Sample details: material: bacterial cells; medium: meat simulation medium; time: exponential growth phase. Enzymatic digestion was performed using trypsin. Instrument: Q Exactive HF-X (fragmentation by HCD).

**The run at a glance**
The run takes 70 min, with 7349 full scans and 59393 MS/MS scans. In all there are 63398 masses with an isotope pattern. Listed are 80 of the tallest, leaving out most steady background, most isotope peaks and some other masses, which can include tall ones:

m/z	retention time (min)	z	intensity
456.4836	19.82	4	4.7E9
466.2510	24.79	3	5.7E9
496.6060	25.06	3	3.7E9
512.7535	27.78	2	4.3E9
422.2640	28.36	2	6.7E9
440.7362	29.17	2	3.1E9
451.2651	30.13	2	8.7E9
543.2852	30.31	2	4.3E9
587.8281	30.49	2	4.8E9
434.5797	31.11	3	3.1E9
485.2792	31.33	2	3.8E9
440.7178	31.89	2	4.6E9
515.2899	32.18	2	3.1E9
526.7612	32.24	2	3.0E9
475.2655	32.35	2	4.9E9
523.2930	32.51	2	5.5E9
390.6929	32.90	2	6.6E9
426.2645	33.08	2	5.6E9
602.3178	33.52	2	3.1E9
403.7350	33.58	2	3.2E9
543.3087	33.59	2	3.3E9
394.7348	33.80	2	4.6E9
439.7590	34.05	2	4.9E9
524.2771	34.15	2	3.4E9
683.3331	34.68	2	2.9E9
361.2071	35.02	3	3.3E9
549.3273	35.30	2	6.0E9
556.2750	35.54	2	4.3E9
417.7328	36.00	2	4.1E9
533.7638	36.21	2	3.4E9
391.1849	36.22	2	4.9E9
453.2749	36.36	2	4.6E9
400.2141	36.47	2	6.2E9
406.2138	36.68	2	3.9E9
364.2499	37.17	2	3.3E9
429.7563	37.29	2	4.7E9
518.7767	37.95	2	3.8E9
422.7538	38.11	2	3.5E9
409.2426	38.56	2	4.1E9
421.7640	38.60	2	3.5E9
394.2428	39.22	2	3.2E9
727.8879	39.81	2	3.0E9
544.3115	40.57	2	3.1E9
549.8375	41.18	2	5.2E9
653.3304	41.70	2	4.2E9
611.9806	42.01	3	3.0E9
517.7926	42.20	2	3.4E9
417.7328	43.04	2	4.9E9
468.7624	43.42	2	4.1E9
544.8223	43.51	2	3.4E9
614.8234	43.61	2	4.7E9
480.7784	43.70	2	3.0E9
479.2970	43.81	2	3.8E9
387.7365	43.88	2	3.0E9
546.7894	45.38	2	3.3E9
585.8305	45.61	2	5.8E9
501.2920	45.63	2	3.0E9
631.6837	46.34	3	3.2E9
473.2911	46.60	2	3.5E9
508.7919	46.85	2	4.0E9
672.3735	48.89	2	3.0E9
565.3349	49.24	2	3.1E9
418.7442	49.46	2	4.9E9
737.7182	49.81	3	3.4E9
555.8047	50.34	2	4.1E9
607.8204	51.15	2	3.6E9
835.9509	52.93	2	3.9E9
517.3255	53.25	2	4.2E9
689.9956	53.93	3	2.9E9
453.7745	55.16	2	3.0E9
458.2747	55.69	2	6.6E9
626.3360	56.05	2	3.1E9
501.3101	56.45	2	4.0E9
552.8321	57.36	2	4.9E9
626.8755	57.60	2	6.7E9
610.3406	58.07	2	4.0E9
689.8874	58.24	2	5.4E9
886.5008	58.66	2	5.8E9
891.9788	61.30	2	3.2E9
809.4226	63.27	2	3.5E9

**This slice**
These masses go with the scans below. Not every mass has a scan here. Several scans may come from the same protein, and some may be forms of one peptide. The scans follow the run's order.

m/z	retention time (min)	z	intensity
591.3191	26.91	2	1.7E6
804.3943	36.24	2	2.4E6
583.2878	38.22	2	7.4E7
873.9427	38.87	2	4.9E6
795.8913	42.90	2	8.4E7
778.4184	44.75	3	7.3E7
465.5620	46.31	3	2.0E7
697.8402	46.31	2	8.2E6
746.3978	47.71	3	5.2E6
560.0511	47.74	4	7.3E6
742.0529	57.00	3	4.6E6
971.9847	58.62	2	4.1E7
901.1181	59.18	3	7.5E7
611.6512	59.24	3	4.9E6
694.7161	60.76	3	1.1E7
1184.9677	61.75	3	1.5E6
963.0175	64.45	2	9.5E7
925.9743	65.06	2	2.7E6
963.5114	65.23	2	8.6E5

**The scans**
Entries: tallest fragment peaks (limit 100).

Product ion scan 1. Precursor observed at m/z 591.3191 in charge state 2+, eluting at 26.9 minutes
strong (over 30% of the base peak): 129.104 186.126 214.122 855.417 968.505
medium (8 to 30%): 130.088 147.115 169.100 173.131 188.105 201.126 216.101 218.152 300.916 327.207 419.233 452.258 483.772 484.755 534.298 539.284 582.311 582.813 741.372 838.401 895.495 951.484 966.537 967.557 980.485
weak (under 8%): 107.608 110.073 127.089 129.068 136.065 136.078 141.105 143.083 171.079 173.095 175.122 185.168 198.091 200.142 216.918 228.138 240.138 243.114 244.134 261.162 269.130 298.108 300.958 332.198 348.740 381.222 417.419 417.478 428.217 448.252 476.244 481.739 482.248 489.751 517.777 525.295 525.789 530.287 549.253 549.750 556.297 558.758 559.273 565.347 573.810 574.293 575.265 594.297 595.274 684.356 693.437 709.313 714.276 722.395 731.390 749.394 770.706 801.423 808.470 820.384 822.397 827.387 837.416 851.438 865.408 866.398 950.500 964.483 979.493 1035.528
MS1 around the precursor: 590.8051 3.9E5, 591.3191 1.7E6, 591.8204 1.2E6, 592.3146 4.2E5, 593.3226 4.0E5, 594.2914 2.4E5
Labelled peaks:
147.115 → y1
218.152 → y2
381.222 → y3
452.258 → y4
565.347 → y5
693.437 → y6
808.470 → y7
895.495 → y8
448.252 → y8^2
966.537 → y9
483.772 → y9^2
534.298 → y10^2
216.101 → b2
801.423 → b8
964.483 → b9
1035.528 → b10
129.104 → y1-18
130.088 → y1-17
200.142 → y2-18
201.126 → y2-17
525.295 → y10-18^2
525.789 → y10-17^2
198.091 → b2-18
269.130 → b3-18
188.105 → a2
582.311 → precursor-18^2
582.813 → precursor-17^2
419.233 → IAYA internal
136.078 → imm(Y)
Hits:
1. NTASDKIAYAK (99%)
From: Serine--tRNA ligase (serS, A0A9Q3SWU9)
Likely interfering peptide: TVEEKFDNAK, 2+, precursor 590.80. Ions: y3 332.198, y5 594.297, y6 722.395, y7 851.438, y8 980.485

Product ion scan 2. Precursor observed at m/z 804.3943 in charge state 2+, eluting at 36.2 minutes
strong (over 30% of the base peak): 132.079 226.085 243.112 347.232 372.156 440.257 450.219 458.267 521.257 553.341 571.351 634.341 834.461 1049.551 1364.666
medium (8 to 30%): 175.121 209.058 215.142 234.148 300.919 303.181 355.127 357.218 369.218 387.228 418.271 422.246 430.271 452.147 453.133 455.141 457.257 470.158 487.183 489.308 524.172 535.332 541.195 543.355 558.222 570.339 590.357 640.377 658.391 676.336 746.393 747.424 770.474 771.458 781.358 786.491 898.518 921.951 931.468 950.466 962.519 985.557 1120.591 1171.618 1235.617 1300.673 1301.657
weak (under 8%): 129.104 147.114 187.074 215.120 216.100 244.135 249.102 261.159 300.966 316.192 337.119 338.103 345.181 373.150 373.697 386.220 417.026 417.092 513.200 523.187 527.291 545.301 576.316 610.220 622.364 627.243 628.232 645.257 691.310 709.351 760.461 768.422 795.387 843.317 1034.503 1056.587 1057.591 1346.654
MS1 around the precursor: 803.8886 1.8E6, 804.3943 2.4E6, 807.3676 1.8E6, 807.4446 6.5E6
Labelled peaks:
175.121 → y1
303.181 → y2
450.219 → y3
521.257 → y4
634.341 → y5
747.424 → y6
834.461 → y7
962.519 → y8
1049.551 → y9
1120.591 → y10
1235.617 → y11
1364.666 → y12
243.112 → b2
372.156 → b3
487.183 → b4
558.222 → b5
645.257 → b6
386.220 → y3-64
457.257 → y4-64
570.339 → y5-64
898.518 → y8-64
985.557 → y9-64
1056.587 → y10-64
1171.618 → y11-64
1300.673 → y12-64
1346.654 → y12-18
226.085 → b2-17
355.127 → b3-17
470.158 → b4-17
541.195 → b5-17
627.243 → b6-18
628.232 → b6-17
843.317 → b8-17
215.120 → a2
187.074 → DA internal
216.100 → SQ internal
1057.591 → y10-64 13C
Hits:
1. NQEDASQSILAM(ox)QR via the M+1 peak (99%)
From: Serine--tRNA ligase (serS, A0A9Q3SWU9)

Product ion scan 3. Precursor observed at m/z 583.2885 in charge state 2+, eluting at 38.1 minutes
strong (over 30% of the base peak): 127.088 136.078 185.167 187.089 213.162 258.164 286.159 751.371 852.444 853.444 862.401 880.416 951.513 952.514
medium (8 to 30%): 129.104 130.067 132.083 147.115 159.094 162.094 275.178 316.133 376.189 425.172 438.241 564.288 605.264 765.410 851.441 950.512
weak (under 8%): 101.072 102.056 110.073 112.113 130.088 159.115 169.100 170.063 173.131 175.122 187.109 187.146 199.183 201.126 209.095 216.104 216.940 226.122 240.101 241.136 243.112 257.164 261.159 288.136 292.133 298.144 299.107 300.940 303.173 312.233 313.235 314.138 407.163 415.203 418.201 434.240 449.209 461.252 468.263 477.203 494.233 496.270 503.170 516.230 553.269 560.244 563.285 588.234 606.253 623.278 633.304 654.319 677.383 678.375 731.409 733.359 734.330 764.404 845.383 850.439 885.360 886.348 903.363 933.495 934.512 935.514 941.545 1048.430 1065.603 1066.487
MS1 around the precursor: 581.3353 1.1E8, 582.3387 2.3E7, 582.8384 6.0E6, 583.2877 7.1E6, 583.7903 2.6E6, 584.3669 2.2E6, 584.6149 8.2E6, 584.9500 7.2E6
Labelled peaks:
147.115 → y1
275.178 → y2
438.241 → y3
553.269 → y4
654.319 → y5
751.371 → y6
376.189 → y6^2
880.416 → y7
286.159 → b2
415.203 → b3
129.104 → y1-18
130.088 → y1-17
257.164 → y2-18
733.359 → y6-18
862.401 → y7-18
258.164 → a2
314.138 → PTD internal
407.163 → DYQ internal
477.203 → PTDY internal
605.264 → PTDYQ internal
101.072 → imm(Q)
102.056 → imm(E)
136.078 → imm(Y)
159.094 → imm(W)
Hits:
1. VWEPTDYQK (99%)
From: Serine--tRNA ligase (serS, A0A9Q3SWU9)

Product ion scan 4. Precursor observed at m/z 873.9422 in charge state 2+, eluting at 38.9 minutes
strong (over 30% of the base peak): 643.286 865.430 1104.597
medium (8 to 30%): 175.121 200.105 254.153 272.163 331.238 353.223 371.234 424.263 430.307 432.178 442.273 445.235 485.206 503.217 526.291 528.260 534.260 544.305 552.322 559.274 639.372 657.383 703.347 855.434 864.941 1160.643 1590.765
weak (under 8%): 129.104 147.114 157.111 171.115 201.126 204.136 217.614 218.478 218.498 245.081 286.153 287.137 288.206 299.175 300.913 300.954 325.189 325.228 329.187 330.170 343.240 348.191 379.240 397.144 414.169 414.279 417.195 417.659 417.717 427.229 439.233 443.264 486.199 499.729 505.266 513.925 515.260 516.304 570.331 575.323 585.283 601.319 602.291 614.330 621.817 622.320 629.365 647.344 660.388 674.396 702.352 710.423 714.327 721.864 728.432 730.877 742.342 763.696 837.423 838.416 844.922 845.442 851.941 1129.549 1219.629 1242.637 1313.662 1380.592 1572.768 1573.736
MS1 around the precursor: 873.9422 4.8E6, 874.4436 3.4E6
Labelled peaks:
175.121 → y1
505.266 → y4
1104.597 → y10
1219.629 → y11
1590.765 → y14
528.260 → b4
643.286 → b5
714.327 → b6
1129.549 → b10
1242.637 → b11
621.817 → b11^2
1313.662 → b12
1572.768 → b14
157.111 → y1-18
286.153 → y2-17
417.195 → y3-17
601.319 → y5-17
1573.736 → y14-17
499.729 → b9-18^2
864.941 → precursor-18^2
865.430 → precursor-17^2
287.137 → ASQ internal
329.187 → QSI internal
442.273 → QSIL internal
622.320 → b11^2 13C
Hits:
1. RNQEDASQSILAMQR (99%)
From: Serine--tRNA ligase (serS, A0A9Q3SWU9)

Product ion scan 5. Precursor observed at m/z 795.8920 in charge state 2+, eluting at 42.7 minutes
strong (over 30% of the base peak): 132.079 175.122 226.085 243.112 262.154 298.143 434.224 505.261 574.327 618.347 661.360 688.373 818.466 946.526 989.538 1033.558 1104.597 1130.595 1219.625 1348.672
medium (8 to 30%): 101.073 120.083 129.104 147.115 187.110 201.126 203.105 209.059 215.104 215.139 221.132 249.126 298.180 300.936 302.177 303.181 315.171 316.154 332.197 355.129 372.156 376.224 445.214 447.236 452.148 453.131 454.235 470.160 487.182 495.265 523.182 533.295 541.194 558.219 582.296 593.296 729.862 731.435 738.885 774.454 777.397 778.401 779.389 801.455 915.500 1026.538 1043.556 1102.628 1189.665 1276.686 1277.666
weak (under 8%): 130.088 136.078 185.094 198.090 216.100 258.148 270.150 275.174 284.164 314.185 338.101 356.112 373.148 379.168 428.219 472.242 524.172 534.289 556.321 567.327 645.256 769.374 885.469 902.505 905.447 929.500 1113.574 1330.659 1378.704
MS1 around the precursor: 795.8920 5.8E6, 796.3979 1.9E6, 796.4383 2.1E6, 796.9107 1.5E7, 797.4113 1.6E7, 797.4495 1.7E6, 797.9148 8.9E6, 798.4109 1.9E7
Compared with scan 4, the neutral mass is about 156.10 Da lighter. The peaks in common include scan 4's y1, y4, y10 and y11. Moved by the same mass: that scan's b4 to 372.156 (b3 here), b5 to 487.182 (b4 here), b6 to 558.219 (b5 here).
Labelled peaks:
175.122 → y1
303.181 → y2
434.224 → y3
505.261 → y4
618.347 → y5
731.435 → y6
818.466 → y7
946.526 → y8
1033.558 → y9
1104.597 → y10
1219.625 → y11
1348.672 → y12
243.112 → b2
372.156 → b3
487.182 → b4
558.219 → b5
645.256 → b6
929.500 → y8-17
1330.659 → y12-18
729.862 → y13-18^2
226.085 → b2-17
355.129 → b3-17
470.160 → b4-17
541.194 → b5-17
198.090 → SQ-18 internal
201.126 → SI internal
216.100 → SQ internal
101.073 → imm(Q)
Hits:
1. NQEDASQSILAMQR (99%)
From: Serine--tRNA ligase (serS, A0A9Q3SWU9)

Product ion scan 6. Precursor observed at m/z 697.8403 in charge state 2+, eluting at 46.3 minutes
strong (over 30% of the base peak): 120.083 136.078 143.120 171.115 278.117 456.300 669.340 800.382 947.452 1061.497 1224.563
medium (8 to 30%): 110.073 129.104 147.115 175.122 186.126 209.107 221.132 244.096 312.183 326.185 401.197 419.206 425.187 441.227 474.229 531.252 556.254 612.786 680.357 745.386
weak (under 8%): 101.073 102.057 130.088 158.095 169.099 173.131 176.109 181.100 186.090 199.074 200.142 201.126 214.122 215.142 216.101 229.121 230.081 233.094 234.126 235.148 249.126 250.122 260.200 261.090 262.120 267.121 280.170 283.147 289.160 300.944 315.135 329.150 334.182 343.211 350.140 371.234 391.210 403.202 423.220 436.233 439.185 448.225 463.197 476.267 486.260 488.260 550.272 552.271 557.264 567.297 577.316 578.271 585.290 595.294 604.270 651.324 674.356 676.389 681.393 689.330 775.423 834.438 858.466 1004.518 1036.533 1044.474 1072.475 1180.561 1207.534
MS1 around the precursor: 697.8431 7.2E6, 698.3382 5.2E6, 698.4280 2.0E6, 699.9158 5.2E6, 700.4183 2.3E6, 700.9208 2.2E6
Labelled peaks:
175.122 → y1
312.183 → y2
441.227 → y3
556.254 → y4
669.340 → y5
800.382 → y6
947.452 → y7
474.229 → y7^2
1061.497 → y8
531.252 → y8^2
1224.563 → y9
612.786 → y9^2
171.115 → b2
334.182 → b3
448.225 → b4
595.294 → b5
158.095 → y1-17
423.220 → y3-18
651.324 → y5-18
1044.474 → y8-17
1207.534 → y9-17
604.270 → y9-17^2
578.271 → b5-17
143.120 → a2
567.297 → a5
689.330 → precursor-17^2
201.126 → LD-28 internal
229.121 → LD internal
234.126 → NF-28 internal
250.122 → YN-28 internal
262.120 → NF internal
278.117 → YN internal
425.187 → YNF internal
102.057 → imm(E)
110.073 → imm(H)
120.083 → imm(F)
136.078 → imm(Y)
Hits:
1. AVYNFMLDEHR (99%)
From: Serine--tRNA ligase (serS, A0A9Q3SWU9)

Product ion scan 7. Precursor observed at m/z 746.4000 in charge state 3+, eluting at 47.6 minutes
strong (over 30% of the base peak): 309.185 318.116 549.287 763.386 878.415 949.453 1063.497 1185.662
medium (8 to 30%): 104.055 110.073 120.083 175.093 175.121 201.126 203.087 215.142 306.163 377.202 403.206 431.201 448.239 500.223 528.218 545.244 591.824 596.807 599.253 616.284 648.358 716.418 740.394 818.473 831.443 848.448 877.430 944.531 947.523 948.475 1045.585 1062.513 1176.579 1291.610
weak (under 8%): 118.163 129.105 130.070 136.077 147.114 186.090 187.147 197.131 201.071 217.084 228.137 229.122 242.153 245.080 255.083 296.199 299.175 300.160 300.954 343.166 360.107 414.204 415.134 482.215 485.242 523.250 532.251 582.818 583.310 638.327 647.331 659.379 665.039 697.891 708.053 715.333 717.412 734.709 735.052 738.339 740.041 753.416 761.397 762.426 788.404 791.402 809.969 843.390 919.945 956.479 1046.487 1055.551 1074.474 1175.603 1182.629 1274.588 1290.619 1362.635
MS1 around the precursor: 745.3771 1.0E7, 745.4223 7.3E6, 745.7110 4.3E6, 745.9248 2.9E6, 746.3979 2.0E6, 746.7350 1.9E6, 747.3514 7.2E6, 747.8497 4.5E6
Labelled peaks:
175.121 → y1
659.379 → y7
716.418 → y8
831.443 → y9
944.531 → y10
1045.585 → y11
1182.629 → y12
591.824 → y12^2
697.891 → y14^2
818.473 → y16^2
665.039 → y19^3
708.053 → y20^3
245.080 → b2
360.107 → b3
715.333 → b6
843.390 → b7
956.479 → b8
1055.551 → b9
596.807 → b10^2
647.331 → b11^2
761.397 → b13^2
582.818 → y12-18^2
583.310 → y12-17^2
753.416 → y15-17^2
809.969 → y16-17^2
1175.603 → b10-17
638.327 → b11-18^2
217.084 → a2
740.394 → precursor-18^3
110.073 → imm(H)
Hits:
1. DEDNKLQLVHTLN(deam)GSGLAVGR (99%)
From: Serine--tRNA ligase (serS, A0A9Q3SWU9)

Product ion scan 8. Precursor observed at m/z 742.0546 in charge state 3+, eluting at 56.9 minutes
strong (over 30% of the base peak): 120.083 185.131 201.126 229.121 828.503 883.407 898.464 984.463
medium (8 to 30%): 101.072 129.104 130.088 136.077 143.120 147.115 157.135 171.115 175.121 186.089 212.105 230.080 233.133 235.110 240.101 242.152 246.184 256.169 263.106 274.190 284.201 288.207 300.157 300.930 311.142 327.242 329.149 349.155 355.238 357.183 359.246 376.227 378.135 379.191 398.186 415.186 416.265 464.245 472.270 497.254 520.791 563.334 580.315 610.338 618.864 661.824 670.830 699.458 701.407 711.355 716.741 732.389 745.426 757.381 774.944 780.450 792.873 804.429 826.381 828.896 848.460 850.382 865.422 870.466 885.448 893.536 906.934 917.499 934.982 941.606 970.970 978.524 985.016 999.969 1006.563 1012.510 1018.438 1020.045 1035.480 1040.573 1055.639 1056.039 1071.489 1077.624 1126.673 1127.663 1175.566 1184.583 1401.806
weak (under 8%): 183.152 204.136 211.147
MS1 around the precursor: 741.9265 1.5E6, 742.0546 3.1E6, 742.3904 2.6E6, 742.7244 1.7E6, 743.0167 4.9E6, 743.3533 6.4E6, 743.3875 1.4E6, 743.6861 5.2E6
Labelled peaks:
147.115 → y1
376.227 → y4
580.315 → y6
711.355 → y7
826.381 → y8
883.407 → y9
984.463 → y10
1071.489 → y11
1184.583 → y12
970.970 → y18^2
1056.039 → y20^2
171.115 → b2
284.201 → b3
780.450 → b7
893.536 → b8
1040.573 → b9
520.791 → b9^2
129.104 → y1-18
130.088 → y1-17
201.126 → y2-17
143.120 → a2
398.186 → PYH internal
497.254 → PYHV internal
610.338 → PYHVI internal
757.381 → PYHVIM(ox) internal
120.083 → imm(F)
136.077 → imm(Y)
Hits:
1. LGLPYHVIM(ox)LSTGDMGFSAAK (99%)
From: Serine--tRNA ligase (serS, A0A9Q3SWU9)
Likely interfering peptide: VEQANIENILALR, 2+, precursor 741.93. Ions: y1 175.121, b2 229.121, y2 288.207, b3 357.183, y3 359.246, y6 699.458, y7 828.503, y9 1055.639, y10 1126.673

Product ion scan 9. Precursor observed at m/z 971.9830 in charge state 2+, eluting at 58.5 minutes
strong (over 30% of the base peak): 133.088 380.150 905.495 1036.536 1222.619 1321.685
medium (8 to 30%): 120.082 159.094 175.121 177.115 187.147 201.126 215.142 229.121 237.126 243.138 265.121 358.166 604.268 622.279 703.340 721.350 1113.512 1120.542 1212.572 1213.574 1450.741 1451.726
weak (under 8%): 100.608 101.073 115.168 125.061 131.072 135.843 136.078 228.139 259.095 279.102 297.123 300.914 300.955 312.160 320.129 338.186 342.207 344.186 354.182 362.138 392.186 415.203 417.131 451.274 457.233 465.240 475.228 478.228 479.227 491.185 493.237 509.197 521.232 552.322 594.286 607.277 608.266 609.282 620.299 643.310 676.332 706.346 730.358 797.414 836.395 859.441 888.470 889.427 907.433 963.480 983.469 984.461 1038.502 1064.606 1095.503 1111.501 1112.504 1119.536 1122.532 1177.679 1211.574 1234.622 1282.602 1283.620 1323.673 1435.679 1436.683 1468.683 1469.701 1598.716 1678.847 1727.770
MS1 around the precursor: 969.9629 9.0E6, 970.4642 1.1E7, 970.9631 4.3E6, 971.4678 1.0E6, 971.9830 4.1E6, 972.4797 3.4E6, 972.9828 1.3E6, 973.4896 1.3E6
Labelled peaks:
175.121 → y1
338.186 → y2
451.274 → y3
552.322 → y4
905.495 → y7
1036.536 → y8
1222.619 → y9
1321.685 → y10
1450.741 → y11
1678.847 → y13
265.121 → b2
380.150 → b3
493.237 → b4
622.279 → b5
721.350 → b6
907.433 → b7
888.470 → y7-17
362.138 → b3-18
475.228 → b4-18
604.268 → b5-18
703.340 → b6-18
889.427 → b7-18
237.126 → a2
465.240 → a4
594.286 → a5
963.480 → precursor-17^2
187.147 → TL-28 internal
201.126 → DI-28 internal
215.142 → TL internal
229.121 → DI internal
243.138 → IE internal
279.102 → YD internal
342.207 → IEV internal
354.182 → PQQ internal
358.166 → DIE internal
392.186 → YDI internal
415.203 → EVW internal
457.233 → DIEV internal
521.232 → YDIE internal
101.073 → imm(Q)
136.078 → imm(Y)
159.094 → imm(W)
Hits:
1. TYDIEVWMPQQTLYR (99%)
From: Serine--tRNA ligase (serS, A0A9Q3SWU9)

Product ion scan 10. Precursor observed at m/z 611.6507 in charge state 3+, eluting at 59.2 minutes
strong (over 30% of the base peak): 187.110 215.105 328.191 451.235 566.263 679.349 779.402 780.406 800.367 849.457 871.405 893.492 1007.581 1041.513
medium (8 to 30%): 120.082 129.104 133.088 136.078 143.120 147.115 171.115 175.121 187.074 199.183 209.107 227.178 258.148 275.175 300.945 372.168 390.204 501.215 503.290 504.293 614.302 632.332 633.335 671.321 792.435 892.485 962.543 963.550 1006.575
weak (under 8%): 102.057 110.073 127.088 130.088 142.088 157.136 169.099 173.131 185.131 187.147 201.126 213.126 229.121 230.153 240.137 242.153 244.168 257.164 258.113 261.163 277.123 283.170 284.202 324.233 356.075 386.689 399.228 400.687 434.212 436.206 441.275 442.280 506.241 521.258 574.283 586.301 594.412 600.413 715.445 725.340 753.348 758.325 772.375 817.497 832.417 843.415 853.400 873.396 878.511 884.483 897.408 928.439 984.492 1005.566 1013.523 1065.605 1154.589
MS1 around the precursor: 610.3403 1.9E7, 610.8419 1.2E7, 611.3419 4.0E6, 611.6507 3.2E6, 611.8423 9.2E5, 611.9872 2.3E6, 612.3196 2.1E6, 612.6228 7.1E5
Labelled peaks:
175.121 → y1
451.235 → y3
566.263 → y4
679.349 → y5
792.435 → y6
849.457 → y7
962.543 → y8
209.107 → b2
372.168 → b3
501.215 → b4
614.302 → b5
671.321 → b6
800.367 → b7
400.687 → b7^2
871.405 → b8
436.206 → b8^2
984.492 → b9
1041.513 → b10
521.258 → b10^2
1154.589 → b11
434.212 → y3-17
853.400 → b8-18
586.301 → a5
772.375 → a7
843.415 → a8
1013.523 → a10
242.153 → ALG internal
258.113 → GEA internal
284.202 → LGI internal
399.228 → GILD internal
102.057 → imm(E)
110.073 → imm(H)
120.082 → imm(F)
136.078 → imm(Y)
963.550 → y8 13C
Hits:
1. AHYEIGEALGILDFER (99%)
From: Serine--tRNA ligase (serS, A0A9Q3SWU9)
Likely interfering peptide: DVLLFELDQK, 2+, precursor 610.34. Ions: y1 147.115, b2 215.105, y2 275.175, b3 328.191, y3 390.204, b4 441.275, y4 503.290, y5 632.332, y6 779.402, y7 892.485

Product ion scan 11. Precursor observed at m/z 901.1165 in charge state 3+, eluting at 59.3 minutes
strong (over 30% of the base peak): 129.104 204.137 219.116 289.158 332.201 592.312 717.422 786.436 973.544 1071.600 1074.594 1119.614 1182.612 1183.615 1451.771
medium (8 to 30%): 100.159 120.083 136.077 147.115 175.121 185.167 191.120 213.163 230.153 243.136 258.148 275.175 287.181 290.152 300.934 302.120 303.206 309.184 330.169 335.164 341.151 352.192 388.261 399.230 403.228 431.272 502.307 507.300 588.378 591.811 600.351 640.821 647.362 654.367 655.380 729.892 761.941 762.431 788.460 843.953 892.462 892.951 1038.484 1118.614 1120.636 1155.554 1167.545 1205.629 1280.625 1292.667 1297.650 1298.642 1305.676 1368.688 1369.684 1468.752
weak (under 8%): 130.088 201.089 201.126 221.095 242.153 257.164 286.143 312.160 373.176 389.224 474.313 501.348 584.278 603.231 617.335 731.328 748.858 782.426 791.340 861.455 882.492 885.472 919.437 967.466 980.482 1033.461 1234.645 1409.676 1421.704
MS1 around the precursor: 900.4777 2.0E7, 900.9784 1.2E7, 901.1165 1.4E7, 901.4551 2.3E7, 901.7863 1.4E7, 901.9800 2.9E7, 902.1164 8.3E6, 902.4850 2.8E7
Labelled peaks:
147.115 → y1
275.175 → y2
388.261 → y3
501.348 → y4
588.378 → y5
717.422 → y6
788.460 → y7
973.544 → y9
1074.594 → y10
1205.629 → y11
1292.667 → y12
1421.704 → y13
967.466 → b8
1167.545 → b10
584.278 → b10^2
1280.625 → b11
640.821 → b11^2
1409.676 → b12
748.858 → b13^2
129.104 → y1-18
130.088 → y1-17
257.164 → y2-18
258.148 → y2-17
885.472 → y8-17
312.160 → LES-18 internal
330.169 → LES internal
341.151 → PDQ internal
120.083 → imm(F)
136.077 → imm(Y)
Hits:
1. FTKPDQSYAELESMTANAESILQK (99%)
From: Serine--tRNA ligase (serS, A0A9Q3SWU9)
Likely interfering peptide: AFIVADPGM(ox)VQFGFVGK, 2+, precursor 899.97. Ions: y2 204.137, b2 219.116, y3 303.206, b3 332.201, b4 431.272, b5 502.307, y5 507.300, b6 617.335, y6 654.367, y7 782.426, y11 1182.612

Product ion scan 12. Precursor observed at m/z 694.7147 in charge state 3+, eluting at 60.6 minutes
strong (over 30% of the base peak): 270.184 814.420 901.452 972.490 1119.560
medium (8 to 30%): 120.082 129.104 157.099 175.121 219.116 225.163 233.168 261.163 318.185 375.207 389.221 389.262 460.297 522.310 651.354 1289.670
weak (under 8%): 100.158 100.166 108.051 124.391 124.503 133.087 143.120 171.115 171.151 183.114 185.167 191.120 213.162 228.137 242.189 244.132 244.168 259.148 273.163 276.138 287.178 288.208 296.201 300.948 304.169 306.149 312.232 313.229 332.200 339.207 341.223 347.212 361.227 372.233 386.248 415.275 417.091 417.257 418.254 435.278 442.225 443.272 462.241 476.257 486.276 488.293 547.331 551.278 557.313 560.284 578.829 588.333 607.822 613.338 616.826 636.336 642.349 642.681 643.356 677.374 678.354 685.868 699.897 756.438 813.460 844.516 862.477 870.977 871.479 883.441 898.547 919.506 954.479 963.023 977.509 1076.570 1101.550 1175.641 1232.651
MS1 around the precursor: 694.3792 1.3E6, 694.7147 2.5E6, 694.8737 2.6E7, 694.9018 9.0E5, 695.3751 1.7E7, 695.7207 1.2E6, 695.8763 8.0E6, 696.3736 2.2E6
Labelled peaks:
175.121 → y1
588.333 → y4
578.829 → y9^2
643.356 → y10^2
699.897 → y11^2
756.438 → y12^2
813.460 → y13^2
870.977 → y14^2
919.506 → y15^2
613.338 → y15^3
963.023 → y16^2
642.349 → y16^3
157.099 → b2
244.132 → b3
862.477 → y14-17^2
129.104 → a2
642.681 → y16^3 13C
871.479 → y14^2 13C
Hits:
1. GVSPDNLIELLNLDQERR via the M+1 peak (90%)
From: Serine--tRNA ligase (serS, A0A9Q3SWU9)

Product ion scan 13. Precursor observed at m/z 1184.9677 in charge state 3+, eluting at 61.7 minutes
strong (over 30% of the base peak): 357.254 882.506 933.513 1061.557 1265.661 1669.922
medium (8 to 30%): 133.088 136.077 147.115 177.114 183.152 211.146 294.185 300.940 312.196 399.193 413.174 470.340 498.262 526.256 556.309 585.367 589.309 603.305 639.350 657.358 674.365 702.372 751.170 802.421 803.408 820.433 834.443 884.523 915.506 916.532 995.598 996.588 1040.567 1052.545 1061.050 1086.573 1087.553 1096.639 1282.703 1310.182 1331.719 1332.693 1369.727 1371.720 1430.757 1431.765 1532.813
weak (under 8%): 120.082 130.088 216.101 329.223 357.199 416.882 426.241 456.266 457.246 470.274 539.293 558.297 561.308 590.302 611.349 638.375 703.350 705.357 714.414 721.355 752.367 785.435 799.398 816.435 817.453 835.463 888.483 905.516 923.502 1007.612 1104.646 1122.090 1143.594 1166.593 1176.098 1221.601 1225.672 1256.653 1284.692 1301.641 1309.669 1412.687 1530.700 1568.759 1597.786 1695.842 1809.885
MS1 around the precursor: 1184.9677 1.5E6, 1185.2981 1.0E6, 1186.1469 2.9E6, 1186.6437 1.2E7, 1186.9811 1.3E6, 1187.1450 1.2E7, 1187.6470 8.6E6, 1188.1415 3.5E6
Labelled peaks:
147.115 → y1
357.254 → y3
470.340 → y4
585.367 → y5
714.414 → y6
785.435 → y7
882.506 → y8
995.598 → y9
1096.639 → y10
1225.672 → y11
1282.703 → y12
1369.727 → y13
1532.813 → y14
1695.842 → y15
1809.885 → y16
1061.050 → y19^2
1309.669 → y24^2
1597.786 → y29^2
556.309 → b6
657.358 → b7
820.433 → b8
933.513 → b9
1331.719 → b13
1430.757 → b14
130.088 → y1-17
1265.661 → y12-17
1052.545 → y19-17^2
1166.593 → y21-17^2
539.293 → b6-17
639.350 → b7-18
802.421 → b8-18
803.408 → b8-17
915.506 → b9-18
905.516 → a9
183.152 → IP-28 internal
211.146 → IP internal
216.101 → TN internal
294.185 → IPT-18 internal
312.196 → IPT internal
399.193 → PTAE internal
426.241 → PLTN internal
498.262 → PTAEV internal
526.256 → PAEDL internal
752.367 → PLTNYY internal
136.077 → imm(Y)
1061.557 → y19^2 13C
1310.182 → y24^2 13C
1431.765 → b14 13C
Hits:
1. VSGLAQTYIPTAEVPLTNYYSGETLPAEDLPIK via the M+2 peak (98%)
From: Serine--tRNA ligase (serS, A0A9Q3SWU9)

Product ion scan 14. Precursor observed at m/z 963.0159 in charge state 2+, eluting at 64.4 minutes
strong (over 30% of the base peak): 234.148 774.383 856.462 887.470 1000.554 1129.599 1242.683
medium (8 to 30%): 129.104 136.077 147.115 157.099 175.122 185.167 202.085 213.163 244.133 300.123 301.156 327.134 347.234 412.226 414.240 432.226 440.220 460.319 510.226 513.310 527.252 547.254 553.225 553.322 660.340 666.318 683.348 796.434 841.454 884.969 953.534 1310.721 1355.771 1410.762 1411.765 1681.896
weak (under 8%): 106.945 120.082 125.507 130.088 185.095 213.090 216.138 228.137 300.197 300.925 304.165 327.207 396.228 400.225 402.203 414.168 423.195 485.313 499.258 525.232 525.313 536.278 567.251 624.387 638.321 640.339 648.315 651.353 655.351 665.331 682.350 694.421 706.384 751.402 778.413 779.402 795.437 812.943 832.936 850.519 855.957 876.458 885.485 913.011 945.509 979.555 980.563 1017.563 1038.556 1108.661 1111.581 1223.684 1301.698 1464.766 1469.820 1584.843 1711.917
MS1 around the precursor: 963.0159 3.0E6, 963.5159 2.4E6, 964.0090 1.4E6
Labelled peaks:
175.122 → y1
304.165 → y2
432.226 → y3
547.254 → y4
660.340 → y5
774.383 → y6
887.470 → y7
1000.554 → y8
1129.599 → y9
1242.683 → y10
1355.771 → y11
1469.820 → y12
1584.843 → y13
1681.896 → y14
841.454 → y14^2
884.969 → y15^2
157.099 → b2
244.133 → b3
683.348 → b7
796.434 → b8
1038.556 → b10
1111.581 → y9-18
832.936 → y14-17^2
876.458 → y15-17^2
665.331 → b7-18
666.318 → b7-17
778.413 → b8-18
779.402 → b8-17
129.104 → a2
216.138 → a3
655.351 → a7
185.095 → SP internal
213.090 → PD internal
228.137 → NL internal
300.123 → SPD internal
327.134 → PDN internal
414.168 → SPDN internal
440.220 → PDNL internal
682.350 → PDNLIE internal
Hits:
1. GVSPDNLIELLNLDQER (99%)
From: Serine--tRNA ligase (serS, A0A9Q3SWU9)

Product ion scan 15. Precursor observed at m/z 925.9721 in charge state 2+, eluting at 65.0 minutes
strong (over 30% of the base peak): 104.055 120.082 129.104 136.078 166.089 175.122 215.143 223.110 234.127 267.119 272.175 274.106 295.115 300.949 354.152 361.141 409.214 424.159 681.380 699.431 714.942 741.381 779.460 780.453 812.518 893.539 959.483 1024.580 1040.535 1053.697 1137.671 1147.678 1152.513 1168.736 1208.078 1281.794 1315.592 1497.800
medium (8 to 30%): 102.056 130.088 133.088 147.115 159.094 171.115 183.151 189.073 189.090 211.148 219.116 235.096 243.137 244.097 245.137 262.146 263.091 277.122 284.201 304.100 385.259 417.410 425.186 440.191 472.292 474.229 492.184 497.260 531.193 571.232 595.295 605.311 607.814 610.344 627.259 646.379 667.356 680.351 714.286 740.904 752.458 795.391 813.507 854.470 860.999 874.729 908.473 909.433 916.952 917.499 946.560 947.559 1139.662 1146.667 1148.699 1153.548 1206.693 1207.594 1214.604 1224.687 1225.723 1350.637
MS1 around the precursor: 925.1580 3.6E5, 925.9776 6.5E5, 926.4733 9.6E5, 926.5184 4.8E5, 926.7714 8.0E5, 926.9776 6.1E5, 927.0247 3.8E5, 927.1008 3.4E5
Compared with scan 8, the neutral mass is about 373.21 Da lighter. Recurring here: scan 8's b2, b3, b7 and b8.
Labelled peaks:
166.089 → y1
223.110 → y2
354.152 → y3
627.259 → y6
714.286 → y7
171.115 → b2
284.201 → b3
681.380 → b6
780.453 → b7
893.539 → b8
1024.580 → b9
1137.671 → b10
1224.687 → b11
1497.800 → b14
1206.693 → b11-18
752.458 → a7
274.106 → TGD internal
304.100 → GDM internal
361.141 → STGD internal
497.260 → PYHV internal
610.344 → PYHVI internal
741.381 → PYHVIM internal
104.055 → imm(M)
120.082 → imm(F)
136.078 → imm(Y)
Hits:
1. LGLPYHVIMLSTGDMGF (99%)
From: Serine--tRNA ligase (serS, A0A9Q3SWU9)

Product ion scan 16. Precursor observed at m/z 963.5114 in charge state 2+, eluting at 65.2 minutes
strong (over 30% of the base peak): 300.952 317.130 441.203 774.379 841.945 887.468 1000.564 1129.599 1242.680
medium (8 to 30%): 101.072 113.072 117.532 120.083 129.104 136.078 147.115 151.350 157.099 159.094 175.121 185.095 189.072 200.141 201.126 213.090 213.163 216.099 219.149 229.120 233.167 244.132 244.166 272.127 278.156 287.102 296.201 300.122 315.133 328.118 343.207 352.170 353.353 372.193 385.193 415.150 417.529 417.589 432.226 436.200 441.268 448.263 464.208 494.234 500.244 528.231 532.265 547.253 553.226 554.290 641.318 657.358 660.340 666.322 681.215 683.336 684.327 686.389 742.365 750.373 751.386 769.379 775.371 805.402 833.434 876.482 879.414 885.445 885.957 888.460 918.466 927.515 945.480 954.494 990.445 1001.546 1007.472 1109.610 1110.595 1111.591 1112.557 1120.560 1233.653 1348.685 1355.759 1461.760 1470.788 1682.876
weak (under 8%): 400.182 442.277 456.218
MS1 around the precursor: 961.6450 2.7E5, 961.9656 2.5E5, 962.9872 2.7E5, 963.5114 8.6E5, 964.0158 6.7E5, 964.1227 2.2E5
Compared with scan 14, this peptide measures about 0.99 Da heavier. Recurring here: that scan's y4, y5, y6, y7, y8, y9, y10 and y11. Shifted by that mass, divided by the ion's charge: that scan's b7 to 684.327, y12 to 1470.788, y14 to 1682.876, y14^2 to 841.945.
Labelled peaks:
175.121 → y1
432.226 → y3
547.253 → y4
660.340 → y5
774.379 → y6
887.468 → y7
1000.564 → y8
1129.599 → y9
1242.680 → y10
1355.759 → y11
1470.788 → y12
1682.876 → y14
841.945 → y14^2
157.099 → b2
244.132 → b3
456.218 → b5
684.327 → b7
1111.591 → y9-18
1112.557 → y9-17
833.434 → y14-17^2
553.226 → b6-18
666.322 → b7-18
129.104 → a2
954.494 → precursor-18^2
300.122 → SPD internal
328.118 → PDN(deam) internal
415.150 → SPDN(deam) internal
441.203 → PDN(deam)L internal
554.290 → PDN(deam)LI internal
683.336 → PDN(deam)LIE internal
101.072 → imm(Q)
Hits:
1. GVSPDN(deam)LIELLNLDQER (99%)
From: Serine--tRNA ligase (serS, A0A9Q3SWU9)

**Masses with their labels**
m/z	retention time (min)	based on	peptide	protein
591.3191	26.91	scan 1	NTASDKIAYAK	serS
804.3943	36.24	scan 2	NQEDASQSILAM(ox)QR via the M+1 peak	serS
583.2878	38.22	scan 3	VWEPTDYQK	serS
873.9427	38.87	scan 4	RNQEDASQSILAMQR	serS
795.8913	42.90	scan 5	NQEDASQSILAMQR	serS
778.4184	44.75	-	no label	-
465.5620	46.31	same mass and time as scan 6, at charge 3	AVYNFMLDEHR	serS
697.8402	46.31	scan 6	AVYNFMLDEHR	serS
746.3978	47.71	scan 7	DEDNKLQLVHTLN(deam)GSGLAVGR	serS
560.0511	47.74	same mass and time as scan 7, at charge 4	DEDNKLQLVHTLN(deam)GSGLAVGR	serS
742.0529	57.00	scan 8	LGLPYHVIM(ox)LSTGDMGFSAAK	serS
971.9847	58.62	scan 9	TYDIEVWMPQQTLYR	serS
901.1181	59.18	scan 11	FTKPDQSYAELESMTANAESILQK	serS
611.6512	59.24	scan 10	AHYEIGEALGILDFER	serS
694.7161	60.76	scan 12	GVSPDNLIELLNLDQERR via the M+1 peak	serS
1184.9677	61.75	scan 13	VSGLAQTYIPTAEVPLTNYYSGETLPAEDLPIK via the M+2 peak	serS
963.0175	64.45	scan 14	GVSPDNLIELLNLDQER	serS
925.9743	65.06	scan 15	LGLPYHVIMLSTGDMGF	serS
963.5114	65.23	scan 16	GVSPDN(deam)LIELLNLDQER	serS

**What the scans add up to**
- Scans 1, 2, 3, 4, 5, 6, 7, 8, 9, 10, 11, 12, 13, 14, 15 and 16: 14 peptides of Serine--tRNA ligase (serS, A0A9Q3SWU9). These scans cover residues 22-39, 53-78, 126-134, 148-163, 185-195, 229-261, 297-356 and 378-398 of its 436 residues.